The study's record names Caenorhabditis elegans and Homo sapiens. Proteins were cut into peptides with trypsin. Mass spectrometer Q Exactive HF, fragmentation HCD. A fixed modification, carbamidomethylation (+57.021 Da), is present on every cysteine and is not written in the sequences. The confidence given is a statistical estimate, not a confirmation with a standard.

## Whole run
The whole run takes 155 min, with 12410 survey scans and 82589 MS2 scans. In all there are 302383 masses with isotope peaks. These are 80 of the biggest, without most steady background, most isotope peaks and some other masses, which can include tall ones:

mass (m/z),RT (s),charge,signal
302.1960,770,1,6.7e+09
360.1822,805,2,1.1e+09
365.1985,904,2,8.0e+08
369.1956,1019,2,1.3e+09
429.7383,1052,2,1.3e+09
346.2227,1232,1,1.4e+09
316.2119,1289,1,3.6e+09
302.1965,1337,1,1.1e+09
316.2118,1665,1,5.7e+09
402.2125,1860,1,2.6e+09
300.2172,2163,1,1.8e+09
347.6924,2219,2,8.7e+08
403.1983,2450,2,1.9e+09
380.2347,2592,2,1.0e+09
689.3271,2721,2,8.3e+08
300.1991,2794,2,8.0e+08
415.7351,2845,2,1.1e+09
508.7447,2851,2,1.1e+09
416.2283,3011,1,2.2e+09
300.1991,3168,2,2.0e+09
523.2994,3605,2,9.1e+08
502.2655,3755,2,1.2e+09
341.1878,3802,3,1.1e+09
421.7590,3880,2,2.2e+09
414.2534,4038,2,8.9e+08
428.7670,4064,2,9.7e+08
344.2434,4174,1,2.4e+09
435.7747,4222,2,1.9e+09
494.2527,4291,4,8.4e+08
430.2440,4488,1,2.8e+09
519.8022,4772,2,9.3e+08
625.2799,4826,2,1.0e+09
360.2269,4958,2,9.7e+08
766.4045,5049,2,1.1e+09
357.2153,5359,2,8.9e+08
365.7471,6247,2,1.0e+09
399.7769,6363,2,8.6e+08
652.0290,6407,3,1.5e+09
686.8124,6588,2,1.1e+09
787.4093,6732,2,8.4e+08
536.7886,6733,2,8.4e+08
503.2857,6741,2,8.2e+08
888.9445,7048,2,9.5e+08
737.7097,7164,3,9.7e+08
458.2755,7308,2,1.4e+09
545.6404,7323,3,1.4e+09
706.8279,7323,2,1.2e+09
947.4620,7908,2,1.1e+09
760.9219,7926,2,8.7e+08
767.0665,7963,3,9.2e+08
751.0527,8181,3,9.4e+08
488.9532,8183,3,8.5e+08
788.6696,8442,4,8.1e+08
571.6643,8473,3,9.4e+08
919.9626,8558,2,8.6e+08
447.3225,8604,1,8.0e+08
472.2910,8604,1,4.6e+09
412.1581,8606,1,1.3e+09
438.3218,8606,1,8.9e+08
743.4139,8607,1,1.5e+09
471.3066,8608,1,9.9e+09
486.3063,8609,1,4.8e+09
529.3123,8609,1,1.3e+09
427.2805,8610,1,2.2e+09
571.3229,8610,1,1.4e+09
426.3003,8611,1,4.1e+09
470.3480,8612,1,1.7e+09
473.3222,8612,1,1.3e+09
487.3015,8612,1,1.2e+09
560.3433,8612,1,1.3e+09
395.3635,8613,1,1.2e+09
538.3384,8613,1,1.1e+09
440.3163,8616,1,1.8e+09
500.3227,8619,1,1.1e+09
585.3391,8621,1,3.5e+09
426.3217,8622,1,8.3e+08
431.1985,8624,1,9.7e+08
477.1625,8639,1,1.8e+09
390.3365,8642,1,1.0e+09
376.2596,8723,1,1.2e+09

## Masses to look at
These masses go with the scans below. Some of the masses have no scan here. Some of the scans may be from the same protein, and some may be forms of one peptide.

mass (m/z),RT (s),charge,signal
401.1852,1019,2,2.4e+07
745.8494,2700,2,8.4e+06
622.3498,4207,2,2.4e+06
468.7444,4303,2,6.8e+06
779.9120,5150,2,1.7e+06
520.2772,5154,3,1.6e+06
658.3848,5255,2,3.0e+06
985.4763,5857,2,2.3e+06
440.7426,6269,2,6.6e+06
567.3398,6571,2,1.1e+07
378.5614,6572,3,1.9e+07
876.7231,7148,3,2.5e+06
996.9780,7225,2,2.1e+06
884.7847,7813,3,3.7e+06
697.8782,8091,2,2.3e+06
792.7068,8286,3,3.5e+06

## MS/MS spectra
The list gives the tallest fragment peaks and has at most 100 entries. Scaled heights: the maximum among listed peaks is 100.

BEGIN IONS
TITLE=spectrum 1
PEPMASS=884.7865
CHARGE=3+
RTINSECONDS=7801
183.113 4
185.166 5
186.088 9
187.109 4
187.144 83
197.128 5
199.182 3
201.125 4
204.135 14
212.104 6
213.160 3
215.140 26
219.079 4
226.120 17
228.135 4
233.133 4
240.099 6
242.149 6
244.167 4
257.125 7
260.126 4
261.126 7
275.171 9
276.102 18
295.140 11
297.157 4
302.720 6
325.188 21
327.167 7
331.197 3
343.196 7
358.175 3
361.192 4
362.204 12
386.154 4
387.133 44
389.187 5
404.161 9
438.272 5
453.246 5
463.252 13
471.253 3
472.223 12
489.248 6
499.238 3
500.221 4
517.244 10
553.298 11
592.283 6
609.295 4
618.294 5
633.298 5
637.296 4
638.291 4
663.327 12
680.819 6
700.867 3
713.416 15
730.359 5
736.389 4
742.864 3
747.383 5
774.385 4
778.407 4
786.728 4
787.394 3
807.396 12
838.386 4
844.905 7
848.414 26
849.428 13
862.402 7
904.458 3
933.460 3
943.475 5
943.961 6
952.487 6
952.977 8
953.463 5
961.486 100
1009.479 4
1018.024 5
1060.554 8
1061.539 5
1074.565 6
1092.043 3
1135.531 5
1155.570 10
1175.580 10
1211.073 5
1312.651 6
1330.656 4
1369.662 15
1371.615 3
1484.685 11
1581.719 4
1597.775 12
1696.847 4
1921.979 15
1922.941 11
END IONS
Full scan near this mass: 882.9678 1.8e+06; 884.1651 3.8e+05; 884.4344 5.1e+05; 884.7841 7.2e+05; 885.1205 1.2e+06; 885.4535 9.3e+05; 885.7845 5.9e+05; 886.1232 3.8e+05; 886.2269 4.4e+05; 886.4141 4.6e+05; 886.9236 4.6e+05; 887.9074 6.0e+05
Candidate sequences: {"TIQGAM[Oxidation]IPQVLDGHDVLGQAETSAGK": "99%"}
From: DEAD-box ATP-dependent RNA helicase rde-12 (rde-12, P90897)
Peak labels: internal VL-CO at 185.166, internal QG at 186.088, y2-NH3 at 187.109, a2 at 187.144, b2-H2O at 197.128, y2 at 204.135, internal VL at 213.160, b2 at 215.140, internal AM[Oxidation] at 219.079, internal PQ at 226.120, internal QV at 228.135, internal M[Oxidation]I-CO at 233.133, internal IQ at 242.149, internal QGA at 257.125, internal TSA at 260.126, internal M[Oxidation]I at 261.126, y3 at 275.171, internal GAM[Oxidation] at 276.102, b3-H2O at 325.188, b3 at 343.196, y4 at 362.204, internal GAM[Oxidation]I at 389.187, internal QGAM[Oxidation] at 404.161, internal IPQV at 438.272, b5-H2O at 453.246, y5 at 463.252, b5 at 471.253, internal PQVLD at 553.298, y6 at 592.283, b6 at 618.294, y7 at 663.327, b14-H2O^2+ at 730.359, y15^2+ at 742.864, y9 at 848.414, y18-NH3^2+ at 904.458, y10-H2O at 943.475, y19-H2O^2+ at 952.487, y19-NH3^2+ at 952.977, y10 at 961.486, y20^2+ at 1018.024, y11 at 1060.554, y23^2+ at 1155.570, y12 at 1175.580, y24-NH3^2+ at 1211.073, y13 at 1312.651, y14 at 1369.662, y15 at 1484.685, y16 at 1597.775, y17 at 1696.847, y19 at 1921.979

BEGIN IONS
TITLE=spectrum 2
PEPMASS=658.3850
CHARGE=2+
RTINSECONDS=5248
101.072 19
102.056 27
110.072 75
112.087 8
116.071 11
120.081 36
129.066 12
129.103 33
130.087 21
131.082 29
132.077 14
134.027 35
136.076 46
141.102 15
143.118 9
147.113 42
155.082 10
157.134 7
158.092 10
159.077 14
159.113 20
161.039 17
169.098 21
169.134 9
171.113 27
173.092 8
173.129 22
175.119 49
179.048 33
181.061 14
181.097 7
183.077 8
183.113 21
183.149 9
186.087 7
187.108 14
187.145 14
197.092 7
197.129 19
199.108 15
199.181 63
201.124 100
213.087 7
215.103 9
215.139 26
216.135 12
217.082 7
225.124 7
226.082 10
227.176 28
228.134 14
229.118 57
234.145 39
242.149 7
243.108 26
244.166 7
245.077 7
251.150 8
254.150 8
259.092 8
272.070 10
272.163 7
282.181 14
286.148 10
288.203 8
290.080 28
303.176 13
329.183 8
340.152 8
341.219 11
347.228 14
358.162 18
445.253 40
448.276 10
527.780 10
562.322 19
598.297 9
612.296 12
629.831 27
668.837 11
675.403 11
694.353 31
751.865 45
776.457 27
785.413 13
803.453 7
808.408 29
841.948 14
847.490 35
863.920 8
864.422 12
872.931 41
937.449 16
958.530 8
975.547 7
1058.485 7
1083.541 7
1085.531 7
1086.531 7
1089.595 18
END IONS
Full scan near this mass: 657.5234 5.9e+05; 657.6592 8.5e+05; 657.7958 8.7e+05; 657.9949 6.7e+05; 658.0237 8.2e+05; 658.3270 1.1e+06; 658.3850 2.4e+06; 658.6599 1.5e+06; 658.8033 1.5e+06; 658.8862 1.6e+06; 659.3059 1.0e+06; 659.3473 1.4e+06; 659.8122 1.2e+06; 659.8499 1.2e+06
Candidate sequences: {"LLNQATLNTISK": "99%"}
From: Beta-lactamase-related domain-containing protein (lact-3, Q21569)
Peak labels: Imm-Q at 101.072, y1-H2O at 129.103, y1-NH3 at 130.087, y1 at 147.113, a2 at 199.181, y2-H2O at 216.135, b2 at 227.176, y2 at 234.145, b3 at 341.219, y3 at 347.228, y4 at 448.276, y5 at 562.322, y6 at 675.403, y7 at 776.457, y8 at 847.490, y9-NH3 at 958.530, y9 at 975.547, y10 at 1089.595

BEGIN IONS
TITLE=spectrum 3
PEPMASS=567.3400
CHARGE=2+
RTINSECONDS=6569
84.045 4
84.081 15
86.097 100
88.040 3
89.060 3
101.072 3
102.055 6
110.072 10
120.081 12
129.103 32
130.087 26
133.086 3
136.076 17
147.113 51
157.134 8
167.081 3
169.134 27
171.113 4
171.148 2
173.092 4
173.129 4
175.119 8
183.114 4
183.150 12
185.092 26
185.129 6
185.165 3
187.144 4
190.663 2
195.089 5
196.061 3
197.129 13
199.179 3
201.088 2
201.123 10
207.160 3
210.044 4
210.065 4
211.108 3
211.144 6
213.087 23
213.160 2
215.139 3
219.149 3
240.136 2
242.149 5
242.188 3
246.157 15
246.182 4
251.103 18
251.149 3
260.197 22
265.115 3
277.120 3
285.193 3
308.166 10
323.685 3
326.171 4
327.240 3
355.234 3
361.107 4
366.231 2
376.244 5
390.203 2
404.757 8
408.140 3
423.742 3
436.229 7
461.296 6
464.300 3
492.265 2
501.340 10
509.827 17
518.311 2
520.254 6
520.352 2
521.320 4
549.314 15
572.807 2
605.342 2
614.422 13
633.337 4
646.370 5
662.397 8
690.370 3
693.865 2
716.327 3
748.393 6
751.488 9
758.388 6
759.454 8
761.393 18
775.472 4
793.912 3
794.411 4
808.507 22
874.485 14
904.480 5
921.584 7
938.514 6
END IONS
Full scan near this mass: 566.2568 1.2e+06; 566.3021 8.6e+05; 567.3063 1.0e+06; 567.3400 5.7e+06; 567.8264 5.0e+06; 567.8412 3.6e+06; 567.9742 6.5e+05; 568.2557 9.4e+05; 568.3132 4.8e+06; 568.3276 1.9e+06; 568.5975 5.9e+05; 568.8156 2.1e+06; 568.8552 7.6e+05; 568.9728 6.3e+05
Candidate sequences: {"DPLGHLGAIIK": "99%"}
From: DEAD-box ATP-dependent RNA helicase rde-12 (rde-12, P90897)
Peak labels: Imm-K-NH3 at 84.081, Imm-L/I at 86.097, a1 at 88.040, Imm-H at 110.072, y1-H2O at 129.103, y1-NH3 at 130.087, y1 at 147.113, internal AI-CO at 157.134, internal LG at 171.113, internal PL-CO at 183.150, a2 at 185.092, internal AI at 185.129, internal GH at 195.089, internal PL at 211.144, b2 at 213.087, internal LGA at 242.149, y2-H2O at 242.188, internal HL at 251.149, y2 at 260.197, b3-H2O at 308.166, b3 at 326.171, internal LGAI at 355.234, y7^2+ at 376.244, y8^2+ at 404.757, y9^2+ at 461.296, y5 at 501.340, y10^2+ at 509.827, internal PLGHL at 518.311, b5 at 520.254, a6 at 605.342, y6 at 614.422, b6 at 633.337, b7 at 690.370, y7 at 751.488, b8 at 761.393, y8 at 808.507, b9 at 874.485, y9 at 921.584

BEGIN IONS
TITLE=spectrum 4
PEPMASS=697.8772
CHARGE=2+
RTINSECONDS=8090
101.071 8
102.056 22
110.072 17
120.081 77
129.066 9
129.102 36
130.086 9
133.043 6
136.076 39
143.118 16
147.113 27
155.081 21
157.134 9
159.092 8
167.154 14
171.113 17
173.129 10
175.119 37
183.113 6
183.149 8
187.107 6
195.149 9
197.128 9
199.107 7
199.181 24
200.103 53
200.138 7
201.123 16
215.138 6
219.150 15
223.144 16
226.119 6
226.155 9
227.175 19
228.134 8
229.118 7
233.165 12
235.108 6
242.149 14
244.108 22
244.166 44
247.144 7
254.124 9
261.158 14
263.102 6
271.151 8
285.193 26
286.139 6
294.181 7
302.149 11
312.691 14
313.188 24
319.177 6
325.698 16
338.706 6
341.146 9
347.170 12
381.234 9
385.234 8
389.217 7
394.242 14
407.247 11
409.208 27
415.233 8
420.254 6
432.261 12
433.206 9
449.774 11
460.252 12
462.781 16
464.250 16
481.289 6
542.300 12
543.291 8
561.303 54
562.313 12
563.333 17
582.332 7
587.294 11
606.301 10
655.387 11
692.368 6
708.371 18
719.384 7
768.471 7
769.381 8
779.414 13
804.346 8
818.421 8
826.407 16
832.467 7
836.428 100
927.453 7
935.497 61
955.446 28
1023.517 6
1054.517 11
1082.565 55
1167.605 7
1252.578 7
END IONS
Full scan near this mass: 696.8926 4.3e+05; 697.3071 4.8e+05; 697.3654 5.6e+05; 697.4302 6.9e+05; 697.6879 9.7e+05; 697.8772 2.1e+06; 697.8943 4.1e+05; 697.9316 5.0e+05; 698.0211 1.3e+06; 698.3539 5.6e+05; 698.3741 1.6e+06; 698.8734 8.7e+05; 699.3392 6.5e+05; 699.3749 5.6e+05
Candidate sequences: {"AGALFVGSEGAIFR": "99%"}
From: Semaphorin-2A (mab-20, Q95XP4)
Peak labels: a2 at 101.071, Imm-E at 102.056, Imm-F at 120.081, b2 at 129.066, y1 at 175.119, b3 at 200.103, internal GAL at 242.149, a4 at 285.193, b4 at 313.188, internal GALF at 389.217, a5 at 432.261, b5 at 460.252, y5 at 563.333, y6 at 692.368, y8-H2O at 818.421, y8 at 836.428, y9 at 935.497, y10 at 1082.565

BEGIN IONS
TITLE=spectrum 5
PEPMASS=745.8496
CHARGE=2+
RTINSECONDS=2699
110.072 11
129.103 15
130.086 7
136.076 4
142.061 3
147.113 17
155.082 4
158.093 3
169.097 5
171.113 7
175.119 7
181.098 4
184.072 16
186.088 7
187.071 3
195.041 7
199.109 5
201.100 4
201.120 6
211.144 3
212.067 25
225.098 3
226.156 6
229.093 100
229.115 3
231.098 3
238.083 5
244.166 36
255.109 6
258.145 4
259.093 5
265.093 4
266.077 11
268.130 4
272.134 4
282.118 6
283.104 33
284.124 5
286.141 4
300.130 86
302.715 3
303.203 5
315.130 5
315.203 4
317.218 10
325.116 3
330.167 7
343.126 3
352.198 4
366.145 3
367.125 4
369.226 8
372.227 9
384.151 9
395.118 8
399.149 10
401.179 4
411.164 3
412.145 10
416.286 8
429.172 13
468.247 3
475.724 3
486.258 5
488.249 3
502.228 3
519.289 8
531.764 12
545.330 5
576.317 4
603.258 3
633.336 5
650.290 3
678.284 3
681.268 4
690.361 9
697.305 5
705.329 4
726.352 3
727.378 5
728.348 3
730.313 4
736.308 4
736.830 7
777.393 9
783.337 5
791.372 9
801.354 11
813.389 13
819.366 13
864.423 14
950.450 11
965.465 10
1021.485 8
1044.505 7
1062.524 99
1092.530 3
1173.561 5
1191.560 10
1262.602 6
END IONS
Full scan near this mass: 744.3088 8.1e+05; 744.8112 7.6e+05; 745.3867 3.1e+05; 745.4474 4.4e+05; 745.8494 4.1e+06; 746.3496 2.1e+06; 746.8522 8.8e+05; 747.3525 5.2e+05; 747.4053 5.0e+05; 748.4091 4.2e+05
Candidate sequences: {"NNAEPTSSGGGFGAPK": "99%"}
From: DEAD-box ATP-dependent RNA helicase rde-12 (rde-12, P90897)
Peak labels: y1-H2O at 129.103, y1-NH3 at 130.086, y1 at 147.113, internal NA-CO at 158.093, internal AP at 169.097, internal PT-CO at 171.113, internal PT-H2O at 181.098, internal NA at 186.088, internal PT at 199.109, a2 at 201.100, b2-NH3 at 212.067, y2-H2O at 226.156, b2 at 229.093, y2 at 244.166, internal PTS-H2O at 268.130, a3 at 272.134, b3-H2O at 282.118, b3-NH3 at 283.104, internal PTS at 286.141, b3 at 300.130, internal NAE at 315.130, y3 at 315.203, y4 at 372.227, a4 at 401.179, b4-H2O at 411.164, b4-NH3 at 412.145, b4 at 429.172, y5 at 519.289, y12^2+ at 531.764, y6 at 576.317, y7 at 633.336, y8 at 690.361, y9 at 777.393, y10 at 864.423, y11 at 965.465, y12-H2O at 1044.505, y12 at 1062.524, y13-H2O at 1173.561, y13 at 1191.560, y14 at 1262.602

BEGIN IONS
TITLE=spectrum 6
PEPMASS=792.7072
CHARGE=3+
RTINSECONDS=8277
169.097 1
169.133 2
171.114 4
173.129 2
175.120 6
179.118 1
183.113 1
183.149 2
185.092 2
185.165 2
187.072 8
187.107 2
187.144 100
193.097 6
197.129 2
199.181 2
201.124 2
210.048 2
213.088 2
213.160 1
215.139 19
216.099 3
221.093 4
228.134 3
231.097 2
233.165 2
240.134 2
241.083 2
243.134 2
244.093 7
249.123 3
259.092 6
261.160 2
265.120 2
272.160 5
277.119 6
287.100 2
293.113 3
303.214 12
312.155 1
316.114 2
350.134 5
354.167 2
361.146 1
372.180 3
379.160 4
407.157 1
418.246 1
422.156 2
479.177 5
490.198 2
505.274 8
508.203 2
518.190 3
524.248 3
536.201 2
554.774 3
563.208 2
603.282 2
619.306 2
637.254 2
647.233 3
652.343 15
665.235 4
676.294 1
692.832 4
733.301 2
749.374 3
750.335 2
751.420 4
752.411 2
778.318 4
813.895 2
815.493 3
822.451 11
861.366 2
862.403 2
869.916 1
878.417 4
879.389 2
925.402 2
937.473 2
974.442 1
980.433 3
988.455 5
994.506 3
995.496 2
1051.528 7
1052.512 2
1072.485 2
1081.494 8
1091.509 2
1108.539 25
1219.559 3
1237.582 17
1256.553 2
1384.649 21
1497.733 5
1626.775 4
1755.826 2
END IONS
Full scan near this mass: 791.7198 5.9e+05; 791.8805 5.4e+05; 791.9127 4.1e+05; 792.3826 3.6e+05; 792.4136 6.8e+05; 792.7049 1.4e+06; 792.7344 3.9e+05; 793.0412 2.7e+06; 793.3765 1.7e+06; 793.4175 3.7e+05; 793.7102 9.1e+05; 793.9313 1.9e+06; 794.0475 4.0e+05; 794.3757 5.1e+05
Candidate sequences: {"TIGEGYEEIFEGGGDAVFSDRK": "99%"}
From: Uncharacterized protein ZK1307.1 (ZK1307.1, Q09359)
Peak labels: internal IG at 171.114, internal GE at 187.072, a2 at 187.144, internal GY-CO at 193.097, b2-H2O at 197.129, b2 at 215.139, internal GY at 221.093, internal EE-CO at 231.097, internal IF-CO at 233.165, internal EE-H2O at 241.083, internal EI at 243.134, internal GEG at 244.093, internal FE-CO at 249.123, internal EE at 259.092, internal IF at 261.160, internal YE-CO at 265.120, b3 at 272.160, internal FE at 277.119, internal GGGD at 287.100, internal YE at 293.113, y2 at 303.214, internal EGY at 350.134, internal EEI-H2O at 354.167, internal EEI at 372.180, internal GEGY at 407.157, y3 at 418.246, internal YEE at 422.156, internal EGYE at 479.177, y4 at 505.274, y11^2+ at 554.774, b6-H2O at 603.282, y12^2+ at 619.306, y5 at 652.343, y13^2+ at 692.832, y14^2+ at 749.374, b7 at 750.335, y6 at 751.420, y15^2+ at 813.895, y7 at 822.451, b8-H2O at 861.366, y16-NH3^2+ at 869.916, y16^2+ at 878.417, b8 at 879.389, y8 at 937.473, b9-H2O at 974.442, y18^2+ at 988.455, y9 at 994.506, y10 at 1051.528, y20-H2O^2+ at 1072.485, y20^2+ at 1081.494, y11-NH3 at 1091.509, y11 at 1108.539, y12-H2O at 1219.559, y12 at 1237.582, y13 at 1384.649, y14 at 1497.733, y15 at 1626.775, y16 at 1755.826

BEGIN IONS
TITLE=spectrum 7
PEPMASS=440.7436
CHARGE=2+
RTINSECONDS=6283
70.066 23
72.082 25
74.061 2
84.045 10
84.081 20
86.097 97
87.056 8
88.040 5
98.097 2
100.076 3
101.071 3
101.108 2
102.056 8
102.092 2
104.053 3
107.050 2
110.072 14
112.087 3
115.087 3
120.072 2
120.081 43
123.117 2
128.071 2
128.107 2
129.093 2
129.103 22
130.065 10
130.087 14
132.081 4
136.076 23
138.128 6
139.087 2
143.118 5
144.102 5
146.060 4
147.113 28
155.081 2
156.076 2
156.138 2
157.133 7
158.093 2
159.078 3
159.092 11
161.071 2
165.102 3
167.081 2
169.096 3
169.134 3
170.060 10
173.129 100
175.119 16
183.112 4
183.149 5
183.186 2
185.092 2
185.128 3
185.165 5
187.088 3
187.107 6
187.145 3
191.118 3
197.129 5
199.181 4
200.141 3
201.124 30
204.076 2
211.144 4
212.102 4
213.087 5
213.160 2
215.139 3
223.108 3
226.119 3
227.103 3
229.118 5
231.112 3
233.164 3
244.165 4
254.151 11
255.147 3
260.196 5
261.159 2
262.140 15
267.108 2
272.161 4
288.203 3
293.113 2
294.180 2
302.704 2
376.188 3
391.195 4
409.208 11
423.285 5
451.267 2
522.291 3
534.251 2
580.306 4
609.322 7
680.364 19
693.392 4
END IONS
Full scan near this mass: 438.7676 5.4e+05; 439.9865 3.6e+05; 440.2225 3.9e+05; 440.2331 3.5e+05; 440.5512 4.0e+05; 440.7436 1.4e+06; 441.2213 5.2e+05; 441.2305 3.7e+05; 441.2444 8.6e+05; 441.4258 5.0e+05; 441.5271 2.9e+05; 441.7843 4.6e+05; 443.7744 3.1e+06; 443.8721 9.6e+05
Candidate sequences: {"SLASLFDK": "99%"}
From: Beta-lactamase-related domain-containing protein (lact-3, Q21569)
Peak labels: Imm-K-NH3 at 84.081, Imm-L/I at 86.097, Imm-D at 88.040, Imm-K at 101.108, Imm-F at 120.081, y1-H2O at 129.103, y1-NH3 at 130.087, y1 at 147.113, internal LA-CO at 157.133, internal AS at 159.078, a2 at 173.129, b2-H2O at 183.112, internal LA at 185.128, b2 at 201.124, internal LF-CO at 233.164, a3 at 244.165, b3-H2O at 254.151, internal LF at 261.159, y2 at 262.140, b3 at 272.161, internal LFD at 376.188, y3-H2O at 391.195, y3 at 409.208, y4 at 522.291, y5 at 609.322, y6 at 680.364

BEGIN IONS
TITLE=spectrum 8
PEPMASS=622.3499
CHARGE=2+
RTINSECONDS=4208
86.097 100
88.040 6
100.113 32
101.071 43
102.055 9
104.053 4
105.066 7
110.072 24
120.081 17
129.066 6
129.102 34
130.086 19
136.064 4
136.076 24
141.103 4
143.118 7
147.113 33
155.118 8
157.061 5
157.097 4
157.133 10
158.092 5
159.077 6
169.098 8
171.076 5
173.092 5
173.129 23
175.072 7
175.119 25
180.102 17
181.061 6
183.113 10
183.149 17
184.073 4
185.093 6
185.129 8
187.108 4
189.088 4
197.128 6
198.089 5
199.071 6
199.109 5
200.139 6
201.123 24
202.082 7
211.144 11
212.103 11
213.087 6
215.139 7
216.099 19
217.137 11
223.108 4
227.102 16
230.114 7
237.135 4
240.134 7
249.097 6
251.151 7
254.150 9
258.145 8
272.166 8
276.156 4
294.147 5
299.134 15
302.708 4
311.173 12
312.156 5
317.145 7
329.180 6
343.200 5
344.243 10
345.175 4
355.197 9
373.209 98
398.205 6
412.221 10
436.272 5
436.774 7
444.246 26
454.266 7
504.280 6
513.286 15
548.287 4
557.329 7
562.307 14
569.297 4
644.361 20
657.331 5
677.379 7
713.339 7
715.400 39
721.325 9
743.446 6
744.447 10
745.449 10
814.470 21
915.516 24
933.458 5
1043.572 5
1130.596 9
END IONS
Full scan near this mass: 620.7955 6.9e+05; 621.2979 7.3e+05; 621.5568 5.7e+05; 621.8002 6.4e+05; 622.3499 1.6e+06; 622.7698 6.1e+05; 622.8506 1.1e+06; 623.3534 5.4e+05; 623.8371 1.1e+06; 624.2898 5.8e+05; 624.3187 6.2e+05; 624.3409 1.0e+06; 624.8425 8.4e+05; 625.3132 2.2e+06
Candidate sequences: {"ISQTVASLAPEK": "99%"}
From: RRM domain-containing protein (cpf-2, O45577)
Peak labels: Imm-L/I at 86.097, Imm-Q at 101.071, Imm-E at 102.055, y1-H2O at 129.102, y1-NH3 at 130.086, internal AP-CO at 141.103, y1 at 147.113, internal LA-CO at 157.133, internal AS at 159.077, internal AP at 169.098, a2 at 173.129, b2-H2O at 183.113, internal LA at 185.129, internal SQ-H2O at 198.089, internal PE-CO at 199.109, b2 at 201.123, internal QT-H2O at 212.103, internal SQ at 216.099, internal PE at 227.102, internal QT at 230.114, y2-H2O at 258.145, y2 at 276.156, internal SQT-H2O at 299.134, b3-H2O at 311.173, b3-NH3 at 312.156, internal SQT at 317.145, b3 at 329.180, internal ASLA at 343.200, y3-H2O at 355.197, y3 at 373.209, b4-H2O at 412.221, y4 at 444.246, y10-H2O^2+ at 513.286, y5 at 557.329, y6 at 644.361, y7 at 715.400, y8 at 814.470, y9 at 915.516, y10 at 1043.572, y11 at 1130.596

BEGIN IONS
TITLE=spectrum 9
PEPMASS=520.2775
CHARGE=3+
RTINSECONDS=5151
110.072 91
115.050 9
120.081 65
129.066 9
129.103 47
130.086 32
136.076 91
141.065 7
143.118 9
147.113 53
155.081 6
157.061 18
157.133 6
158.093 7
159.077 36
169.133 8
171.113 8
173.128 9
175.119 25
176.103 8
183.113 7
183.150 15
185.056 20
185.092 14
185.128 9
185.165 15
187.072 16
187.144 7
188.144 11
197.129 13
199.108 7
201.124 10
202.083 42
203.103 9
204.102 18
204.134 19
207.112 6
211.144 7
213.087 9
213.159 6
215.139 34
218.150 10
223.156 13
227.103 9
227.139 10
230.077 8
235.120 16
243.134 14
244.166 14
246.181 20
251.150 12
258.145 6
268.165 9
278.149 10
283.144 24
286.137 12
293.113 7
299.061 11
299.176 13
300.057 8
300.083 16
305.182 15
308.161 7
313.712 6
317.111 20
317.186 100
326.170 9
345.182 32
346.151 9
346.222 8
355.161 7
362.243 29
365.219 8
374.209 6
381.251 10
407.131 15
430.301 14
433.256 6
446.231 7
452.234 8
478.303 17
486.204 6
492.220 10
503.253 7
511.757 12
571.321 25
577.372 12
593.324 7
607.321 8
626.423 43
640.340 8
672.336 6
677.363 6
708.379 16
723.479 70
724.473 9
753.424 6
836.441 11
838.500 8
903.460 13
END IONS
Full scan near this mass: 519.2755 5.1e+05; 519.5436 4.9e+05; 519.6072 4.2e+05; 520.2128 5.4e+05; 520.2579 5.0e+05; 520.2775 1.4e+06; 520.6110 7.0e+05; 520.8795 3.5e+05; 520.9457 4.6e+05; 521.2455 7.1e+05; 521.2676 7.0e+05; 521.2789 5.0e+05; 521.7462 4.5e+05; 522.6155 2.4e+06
Candidate sequences: {"HILSEQEYEIVAK": "90%"}
From: Choline/carnitine acyltransferase domain-containing protein (cpt-6, Q23066)
Peak labels: Imm-H at 110.072, y1-H2O at 129.103, y1-NH3 at 130.086, Imm-Y at 136.076, y1 at 147.113, y2-NH3 at 201.124, y2 at 218.150, a2 at 223.156, b2 at 251.150, b3-H2O at 346.222, y4 at 430.301, b4-H2O at 433.256

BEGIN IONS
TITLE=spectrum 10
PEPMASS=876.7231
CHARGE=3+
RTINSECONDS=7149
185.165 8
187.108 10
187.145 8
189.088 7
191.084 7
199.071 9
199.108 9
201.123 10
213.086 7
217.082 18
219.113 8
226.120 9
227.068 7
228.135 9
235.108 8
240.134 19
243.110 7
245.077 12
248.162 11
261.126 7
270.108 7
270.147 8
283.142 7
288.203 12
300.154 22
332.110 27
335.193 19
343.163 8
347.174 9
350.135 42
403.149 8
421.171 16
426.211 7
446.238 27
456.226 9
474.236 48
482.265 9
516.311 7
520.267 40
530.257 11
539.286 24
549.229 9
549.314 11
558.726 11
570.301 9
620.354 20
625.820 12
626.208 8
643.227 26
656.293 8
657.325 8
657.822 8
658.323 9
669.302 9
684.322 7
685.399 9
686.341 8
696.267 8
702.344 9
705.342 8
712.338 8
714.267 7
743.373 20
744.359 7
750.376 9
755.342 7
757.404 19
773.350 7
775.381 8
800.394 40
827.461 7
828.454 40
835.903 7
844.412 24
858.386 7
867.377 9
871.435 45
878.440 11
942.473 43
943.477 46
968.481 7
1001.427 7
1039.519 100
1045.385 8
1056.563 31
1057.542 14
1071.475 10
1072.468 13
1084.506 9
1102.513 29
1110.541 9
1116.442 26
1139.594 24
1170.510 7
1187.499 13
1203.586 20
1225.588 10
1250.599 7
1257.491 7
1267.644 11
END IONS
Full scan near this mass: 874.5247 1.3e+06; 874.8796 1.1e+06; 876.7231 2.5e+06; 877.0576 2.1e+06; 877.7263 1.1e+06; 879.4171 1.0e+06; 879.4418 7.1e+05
Candidate sequences: {"APTGFPSDNNDASEDAPAAGGFGFSTK": "99%"}
From: DEAD-box ATP-dependent RNA helicase rde-12 (rde-12, P90897)
Peak labels: internal APA at 240.134, y2 at 248.162, b3 at 270.147, internal SED at 332.110, y3 at 335.193, internal DASE at 403.149, a5 at 446.238, b5-H2O at 456.226, b5 at 474.236, y4 at 482.265, y11^2+ at 520.267, y5 at 539.286, b7 at 658.323, y14-NH3^2+ at 669.302, y6 at 686.341, y15-H2O^2+ at 712.338, y7 at 743.373, b8-H2O at 755.342, b8 at 773.350, y8 at 800.394, y9 at 871.435, y10 at 942.473, y10 M+1 at 943.477, b10 at 1001.427, y11 at 1039.519, y12 at 1110.541, b12 at 1187.499, y13 at 1225.588, b13-NH3 at 1257.491

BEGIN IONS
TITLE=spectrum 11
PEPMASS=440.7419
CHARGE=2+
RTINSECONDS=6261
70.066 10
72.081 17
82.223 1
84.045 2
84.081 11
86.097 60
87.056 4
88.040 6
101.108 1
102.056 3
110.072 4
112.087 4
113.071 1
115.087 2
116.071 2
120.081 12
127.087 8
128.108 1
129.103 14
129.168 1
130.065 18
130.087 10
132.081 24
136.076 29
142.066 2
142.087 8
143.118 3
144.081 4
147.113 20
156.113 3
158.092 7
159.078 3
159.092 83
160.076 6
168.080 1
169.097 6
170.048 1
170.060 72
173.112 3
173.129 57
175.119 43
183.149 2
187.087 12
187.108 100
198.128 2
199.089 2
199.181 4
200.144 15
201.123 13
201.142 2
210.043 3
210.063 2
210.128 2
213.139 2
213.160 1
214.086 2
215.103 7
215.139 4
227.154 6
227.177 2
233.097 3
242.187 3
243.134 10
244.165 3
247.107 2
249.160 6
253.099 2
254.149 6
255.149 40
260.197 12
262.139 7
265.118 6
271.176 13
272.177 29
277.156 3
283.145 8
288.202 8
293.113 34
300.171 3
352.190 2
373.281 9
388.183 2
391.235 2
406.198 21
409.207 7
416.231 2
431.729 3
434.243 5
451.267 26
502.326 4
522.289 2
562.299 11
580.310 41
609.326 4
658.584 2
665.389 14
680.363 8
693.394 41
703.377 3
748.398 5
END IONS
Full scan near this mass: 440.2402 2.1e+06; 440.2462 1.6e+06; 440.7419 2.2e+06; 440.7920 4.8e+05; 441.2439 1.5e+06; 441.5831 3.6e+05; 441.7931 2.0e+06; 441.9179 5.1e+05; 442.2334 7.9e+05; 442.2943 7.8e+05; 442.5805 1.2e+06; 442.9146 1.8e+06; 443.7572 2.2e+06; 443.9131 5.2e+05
The same precursor as scan 7 and at about the same time. Recurring here: that scan's b2, y1, y2, y3, y4, y5 and y6.
Candidate sequences: {"SLASLFDK": "99%"}
From: Beta-lactamase-related domain-containing protein (lact-3, Q21569)
Peak labels: Imm-K-NH3 at 84.081, Imm-L/I at 86.097, Imm-D at 88.040, Imm-K at 101.108, Imm-F at 120.081, y1-H2O at 129.103, y1-NH3 at 130.087, y1 at 147.113, a2 at 173.129, b2 at 201.123, a3 at 244.165, b3-H2O at 254.149, y2 at 262.139, y3 at 409.207, prec-H2O^2+ at 431.729, y4 at 522.289, y5 at 609.326, y6 at 680.363

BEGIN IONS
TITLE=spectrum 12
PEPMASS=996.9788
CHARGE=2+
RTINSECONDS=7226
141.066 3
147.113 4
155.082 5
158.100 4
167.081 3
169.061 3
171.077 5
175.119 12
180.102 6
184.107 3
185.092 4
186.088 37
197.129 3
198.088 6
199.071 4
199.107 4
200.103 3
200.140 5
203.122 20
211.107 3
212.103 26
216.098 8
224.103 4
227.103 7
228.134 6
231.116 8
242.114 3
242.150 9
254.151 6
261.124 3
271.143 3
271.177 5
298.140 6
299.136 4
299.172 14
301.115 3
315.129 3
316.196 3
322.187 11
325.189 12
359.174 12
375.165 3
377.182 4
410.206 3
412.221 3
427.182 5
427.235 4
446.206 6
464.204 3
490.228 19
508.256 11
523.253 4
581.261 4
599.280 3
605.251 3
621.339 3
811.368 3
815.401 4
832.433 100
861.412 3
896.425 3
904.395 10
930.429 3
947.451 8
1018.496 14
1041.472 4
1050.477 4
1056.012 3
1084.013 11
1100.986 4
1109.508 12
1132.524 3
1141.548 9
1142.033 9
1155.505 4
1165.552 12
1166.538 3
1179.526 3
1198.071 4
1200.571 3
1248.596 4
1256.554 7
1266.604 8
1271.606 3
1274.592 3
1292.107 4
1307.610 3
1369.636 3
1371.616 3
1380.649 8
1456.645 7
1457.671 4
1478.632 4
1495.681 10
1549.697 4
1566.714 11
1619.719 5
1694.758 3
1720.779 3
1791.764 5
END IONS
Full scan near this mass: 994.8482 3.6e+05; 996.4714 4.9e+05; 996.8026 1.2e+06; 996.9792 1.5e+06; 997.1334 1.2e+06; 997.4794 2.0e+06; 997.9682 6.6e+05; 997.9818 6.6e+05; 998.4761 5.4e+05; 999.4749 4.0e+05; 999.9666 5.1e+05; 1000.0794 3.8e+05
Candidate sequences: {"ANIQADNTFADPNIGEFR": "99%"}
From: Semaphorin-2A (mab-20, Q95XP4)
Peak labels: b2-NH3 at 169.061, y1 at 175.119, internal PN-CO at 184.107, b2 at 186.088, internal NT-H2O at 198.088, internal QA at 200.103, internal NI-CO at 200.140, internal PN at 212.103, internal NT at 216.098, internal NI at 228.134, internal IQ at 242.150, a3 at 271.177, b3 at 299.172, internal ADN at 301.115, internal QAD at 315.129, y2 at 322.187, internal PNI at 325.189, b4-NH3 at 410.206, b4 at 427.235, y4 at 508.256, y5 at 621.339, b8-NH3 at 811.368, y7-NH3 at 815.401, y7 at 832.433, y8-NH3 at 930.429, y8 at 947.451, y9 at 1018.496, y10 at 1165.552, y11-H2O at 1248.596, y11 at 1266.604, y12 at 1380.649, y13-NH3 at 1478.632, y13 at 1495.681, y14-NH3 at 1549.697, y14 at 1566.714, y15 at 1694.758

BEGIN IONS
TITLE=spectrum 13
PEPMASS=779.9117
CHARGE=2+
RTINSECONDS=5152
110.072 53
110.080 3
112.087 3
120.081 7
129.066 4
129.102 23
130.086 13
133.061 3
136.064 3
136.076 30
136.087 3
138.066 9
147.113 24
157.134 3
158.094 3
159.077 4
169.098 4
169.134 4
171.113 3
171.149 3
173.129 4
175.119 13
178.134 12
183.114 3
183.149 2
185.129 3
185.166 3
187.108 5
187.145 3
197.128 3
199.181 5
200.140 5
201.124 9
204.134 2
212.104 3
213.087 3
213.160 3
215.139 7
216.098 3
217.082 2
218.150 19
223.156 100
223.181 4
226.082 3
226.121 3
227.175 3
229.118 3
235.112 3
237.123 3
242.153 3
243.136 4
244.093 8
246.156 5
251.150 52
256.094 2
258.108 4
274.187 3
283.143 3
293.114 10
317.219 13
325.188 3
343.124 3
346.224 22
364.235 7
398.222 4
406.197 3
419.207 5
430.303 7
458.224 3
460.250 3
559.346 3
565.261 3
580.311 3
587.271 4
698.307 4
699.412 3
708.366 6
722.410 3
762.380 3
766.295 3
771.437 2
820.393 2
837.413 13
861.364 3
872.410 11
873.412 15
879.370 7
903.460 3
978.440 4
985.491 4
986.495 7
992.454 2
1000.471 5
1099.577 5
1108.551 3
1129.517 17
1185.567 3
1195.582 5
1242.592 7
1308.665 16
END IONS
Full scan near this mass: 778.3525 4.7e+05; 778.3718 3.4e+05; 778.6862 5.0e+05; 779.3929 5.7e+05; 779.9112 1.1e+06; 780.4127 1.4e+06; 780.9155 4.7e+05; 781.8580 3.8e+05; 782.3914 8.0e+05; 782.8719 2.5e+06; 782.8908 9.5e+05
The same neutral mass as scan 9, in a different charge state and at about the same time. Recurring here: scan 9's b2, y1, y2 and y4.
Candidate sequences: {"HILSEQEYEIVAK": "99%"}
From: Choline/carnitine acyltransferase domain-containing protein (cpt-6, Q23066)
Peak labels: Imm-H at 110.072, y1-H2O at 129.102, y1-NH3 at 130.086, Imm-Y at 136.076, y1 at 147.113, internal VA at 171.113, internal IV-CO at 185.166, internal IL-CO at 199.181, y2-H2O at 200.140, y2-NH3 at 201.124, internal IV at 213.160, internal EI-CO at 215.139, internal SE at 217.082, y2 at 218.150, a2 at 223.156, internal IL at 227.175, internal EI at 243.136, b2 at 251.150, internal EQ at 258.108, internal EY at 293.114, y3 at 317.219, b3-H2O at 346.224, b3 at 364.235, internal YEI at 406.197, b7^2+ at 419.207, y4 at 430.303, internal LSEQ at 458.224, y5 at 559.346, b9^2+ at 565.261, b5 at 580.311, b6 at 708.366, y6 at 722.410, b7-NH3 at 820.393, b7 at 837.413, b8 at 1000.471, y9 at 1108.551, b9 at 1129.517, y10 at 1195.582, b10 at 1242.592, y11 at 1308.665

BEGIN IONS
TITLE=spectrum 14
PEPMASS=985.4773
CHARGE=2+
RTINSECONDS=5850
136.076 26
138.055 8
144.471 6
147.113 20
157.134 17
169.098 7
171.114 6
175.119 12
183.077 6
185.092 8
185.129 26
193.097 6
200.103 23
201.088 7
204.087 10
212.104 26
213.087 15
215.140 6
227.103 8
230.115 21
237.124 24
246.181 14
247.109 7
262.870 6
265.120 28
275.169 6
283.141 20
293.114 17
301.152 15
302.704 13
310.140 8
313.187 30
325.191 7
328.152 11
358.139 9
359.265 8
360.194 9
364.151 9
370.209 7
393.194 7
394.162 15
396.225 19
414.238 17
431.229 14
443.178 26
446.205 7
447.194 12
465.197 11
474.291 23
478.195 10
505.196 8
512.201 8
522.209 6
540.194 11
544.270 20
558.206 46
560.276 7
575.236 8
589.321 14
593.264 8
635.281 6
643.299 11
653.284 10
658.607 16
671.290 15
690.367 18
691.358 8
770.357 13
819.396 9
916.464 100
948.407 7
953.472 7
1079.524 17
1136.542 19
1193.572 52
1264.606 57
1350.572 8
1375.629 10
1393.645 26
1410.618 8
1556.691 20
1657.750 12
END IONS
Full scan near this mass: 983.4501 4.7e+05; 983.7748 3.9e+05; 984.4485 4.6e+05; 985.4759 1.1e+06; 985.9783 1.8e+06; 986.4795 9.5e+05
Candidate sequences: {"IAQTYEAGGYPETDDLVK": "99%"}
From: PLD phosphodiesterase domain-containing protein (CELE_T05C3.6, H2KZ05)
Peak labels: Imm-Y at 136.076, y1 at 147.113, a2 at 157.134, internal EA-H2O at 183.077, b2 at 185.129, internal AQ at 200.103, internal EA at 201.088, internal QT-H2O at 212.104, internal PE at 227.103, internal QT at 230.115, internal TY-CO at 237.124, y2 at 246.181, internal TY-H2O at 247.109, internal TY at 265.120, internal AQT-H2O at 283.141, internal YE at 293.114, internal AQT at 301.152, internal PET-H2O at 310.140, b3 at 313.187, internal PET at 328.152, y3 at 359.265, internal YEA at 364.151, internal TYE at 394.162, b4-H2O at 396.225, b4 at 414.238, internal PETD at 443.178, internal TYEA at 465.197, y4 at 474.291, internal PETDD at 558.206, b5-NH3 at 560.276, y5 at 589.321, internal PETDDL at 671.290, y6 at 690.367, y14-NH3^2+ at 770.357, y7 at 819.396, y8 at 916.464, y9 at 1079.524, y10 at 1136.542, y11 at 1193.572, y12 at 1264.606, y13-H2O at 1375.629, y13 at 1393.645, y14 at 1556.691, y15 at 1657.750

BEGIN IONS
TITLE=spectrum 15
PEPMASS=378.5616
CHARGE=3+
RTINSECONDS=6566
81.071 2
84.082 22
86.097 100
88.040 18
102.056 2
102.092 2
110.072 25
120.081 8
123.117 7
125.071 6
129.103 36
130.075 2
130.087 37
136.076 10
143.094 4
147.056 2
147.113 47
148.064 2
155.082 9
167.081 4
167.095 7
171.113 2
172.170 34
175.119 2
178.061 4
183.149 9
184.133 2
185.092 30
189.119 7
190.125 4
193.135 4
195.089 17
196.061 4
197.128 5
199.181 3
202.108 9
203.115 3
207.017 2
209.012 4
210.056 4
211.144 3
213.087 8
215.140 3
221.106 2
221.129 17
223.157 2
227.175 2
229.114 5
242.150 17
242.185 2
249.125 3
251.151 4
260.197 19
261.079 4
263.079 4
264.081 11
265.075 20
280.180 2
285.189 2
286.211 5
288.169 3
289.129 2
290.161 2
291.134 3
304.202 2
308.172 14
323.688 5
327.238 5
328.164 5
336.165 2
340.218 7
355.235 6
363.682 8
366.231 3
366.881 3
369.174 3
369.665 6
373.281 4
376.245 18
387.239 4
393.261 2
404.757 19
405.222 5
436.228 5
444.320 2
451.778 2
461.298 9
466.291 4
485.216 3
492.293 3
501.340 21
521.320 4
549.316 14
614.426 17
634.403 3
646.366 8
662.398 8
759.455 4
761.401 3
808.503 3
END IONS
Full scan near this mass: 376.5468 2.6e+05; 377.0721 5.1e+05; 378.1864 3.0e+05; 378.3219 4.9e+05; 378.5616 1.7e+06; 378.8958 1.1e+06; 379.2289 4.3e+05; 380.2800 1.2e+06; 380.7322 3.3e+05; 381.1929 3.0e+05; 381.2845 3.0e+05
The same neutral mass as scan 3, at another charge and at about the same time. The peaks in common include scan 3's y1, y2, y5, y6, y7^2+, y8, y8^2+ and y9^2+.
Candidate sequences: {"DPLGHLGAIIK": "99%"}
From: DEAD-box ATP-dependent RNA helicase rde-12 (rde-12, P90897)
Peak labels: Imm-K-NH3 at 84.082, Imm-L/I at 86.097, a1 at 88.040, Imm-H at 110.072, y1-H2O at 129.103, y1-NH3 at 130.087, y1 at 147.113, internal LG at 171.113, internal PL-CO at 183.149, a2 at 185.092, internal GH at 195.089, internal II-CO at 199.181, internal PL at 211.144, b2 at 213.087, internal HL-CO at 223.157, internal II at 227.175, internal LGA at 242.150, y2-H2O at 242.185, internal HL at 251.151, y2 at 260.197, internal LGH at 308.172, y10^3+ at 340.218, internal LGAI at 355.235, y3 at 373.281, y7^2+ at 376.245, y8^2+ at 404.757, internal PLGH at 405.222, y4 at 444.320, y9^2+ at 461.298, y5 at 501.340, y6 at 614.426, b8 at 761.401, y8 at 808.503

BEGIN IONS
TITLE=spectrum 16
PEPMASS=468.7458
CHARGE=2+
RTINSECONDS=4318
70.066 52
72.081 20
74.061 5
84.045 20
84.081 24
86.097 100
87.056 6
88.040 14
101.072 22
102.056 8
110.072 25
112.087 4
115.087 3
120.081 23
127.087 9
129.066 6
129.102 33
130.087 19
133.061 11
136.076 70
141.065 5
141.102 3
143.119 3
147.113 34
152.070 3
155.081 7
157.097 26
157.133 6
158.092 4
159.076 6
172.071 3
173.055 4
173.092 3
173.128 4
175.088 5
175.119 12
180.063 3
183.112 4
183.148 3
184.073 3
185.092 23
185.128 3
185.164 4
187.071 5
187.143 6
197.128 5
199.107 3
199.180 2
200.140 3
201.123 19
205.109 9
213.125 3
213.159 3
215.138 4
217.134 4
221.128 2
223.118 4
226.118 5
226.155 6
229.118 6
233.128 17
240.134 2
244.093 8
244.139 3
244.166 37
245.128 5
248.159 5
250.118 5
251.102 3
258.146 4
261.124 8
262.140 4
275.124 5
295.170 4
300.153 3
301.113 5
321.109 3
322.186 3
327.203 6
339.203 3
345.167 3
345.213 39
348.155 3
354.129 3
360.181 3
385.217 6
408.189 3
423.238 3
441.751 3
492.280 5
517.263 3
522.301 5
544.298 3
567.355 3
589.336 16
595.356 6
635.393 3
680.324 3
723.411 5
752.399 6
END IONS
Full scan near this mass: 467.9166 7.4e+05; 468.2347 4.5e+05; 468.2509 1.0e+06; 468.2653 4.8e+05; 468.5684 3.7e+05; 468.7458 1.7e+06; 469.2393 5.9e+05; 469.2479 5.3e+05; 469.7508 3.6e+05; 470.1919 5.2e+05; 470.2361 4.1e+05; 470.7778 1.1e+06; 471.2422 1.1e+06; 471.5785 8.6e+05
Candidate sequences: {"SPYPFPTK": "99%"}
From: Choline/carnitine acyltransferase domain-containing protein (cpt-6, Q23066)
Peak labels: Imm-P at 70.066, Imm-T at 74.061, Imm-K-NH3 at 84.081, Imm-F at 120.081, y1-H2O at 129.102, y1-NH3 at 130.087, Imm-Y at 136.076, y1 at 147.113, a2 at 157.097, b2 at 185.092, y2 at 248.159, y5^2+ at 295.170, y3-H2O at 327.203, y3 at 345.213, b3 at 348.155, internal YPF at 408.189, y4 at 492.280, y5 at 589.336, y6 at 752.399

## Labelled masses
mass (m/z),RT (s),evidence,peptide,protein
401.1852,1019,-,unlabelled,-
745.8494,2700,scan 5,NNAEPTSSGGGFGAPK,rde-12
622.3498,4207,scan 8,ISQTVASLAPEK,cpf-2
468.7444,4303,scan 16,SPYPFPTK,cpt-6
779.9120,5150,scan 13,HILSEQEYEIVAK,cpt-6
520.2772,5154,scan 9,HILSEQEYEIVAK,cpt-6
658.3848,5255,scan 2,LLNQATLNTISK,lact-3
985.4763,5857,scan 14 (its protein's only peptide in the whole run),IAQTYEAGGYPETDDLVK,PLD phosphodiesterase domain-containing protein (H2KZ05) (rests on one peptide)
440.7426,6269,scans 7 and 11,SLASLFDK,lact-3
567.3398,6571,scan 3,DPLGHLGAIIK,rde-12
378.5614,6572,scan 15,DPLGHLGAIIK,rde-12
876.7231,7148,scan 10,APTGFPSDNNDASEDAPAAGGFGFSTK,rde-12
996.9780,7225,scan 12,ANIQADNTFADPNIGEFR,mab-20
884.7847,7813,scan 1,TIQGAM[Oxidation]IPQVLDGHDVLGQAETSAGK,rde-12
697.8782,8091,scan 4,AGALFVGSEGAIFR,mab-20
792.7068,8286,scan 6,TIGEGYEEIFEGGGDAVFSDRK,ZK1307.1

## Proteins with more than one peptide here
- Scans 1, 3, 5, 10 and 15: 4 peptides of DEAD-box ATP-dependent RNA helicase rde-12 (rde-12, P90897). These scans cover residues 405-430, 551-561 and 875-917 of its 959 residues.
- Scans 2, 7 and 11: 2 peptides of Beta-lactamase-related domain-containing protein (lact-3, Q21569). These scans cover residues 317-324 and 330-341 of its 431 residues.
- Scans 4 and 12: 2 peptides of Semaphorin-2A (mab-20, Q95XP4). These scans cover residues 20-37 and 45-58 of its 658 residues.
- Scans 9, 13 and 16: 2 peptides of Choline/carnitine acyltransferase domain-containing protein (cpt-6, Q23066). These scans cover residues 11-18 and 169-181 of its 746 residues.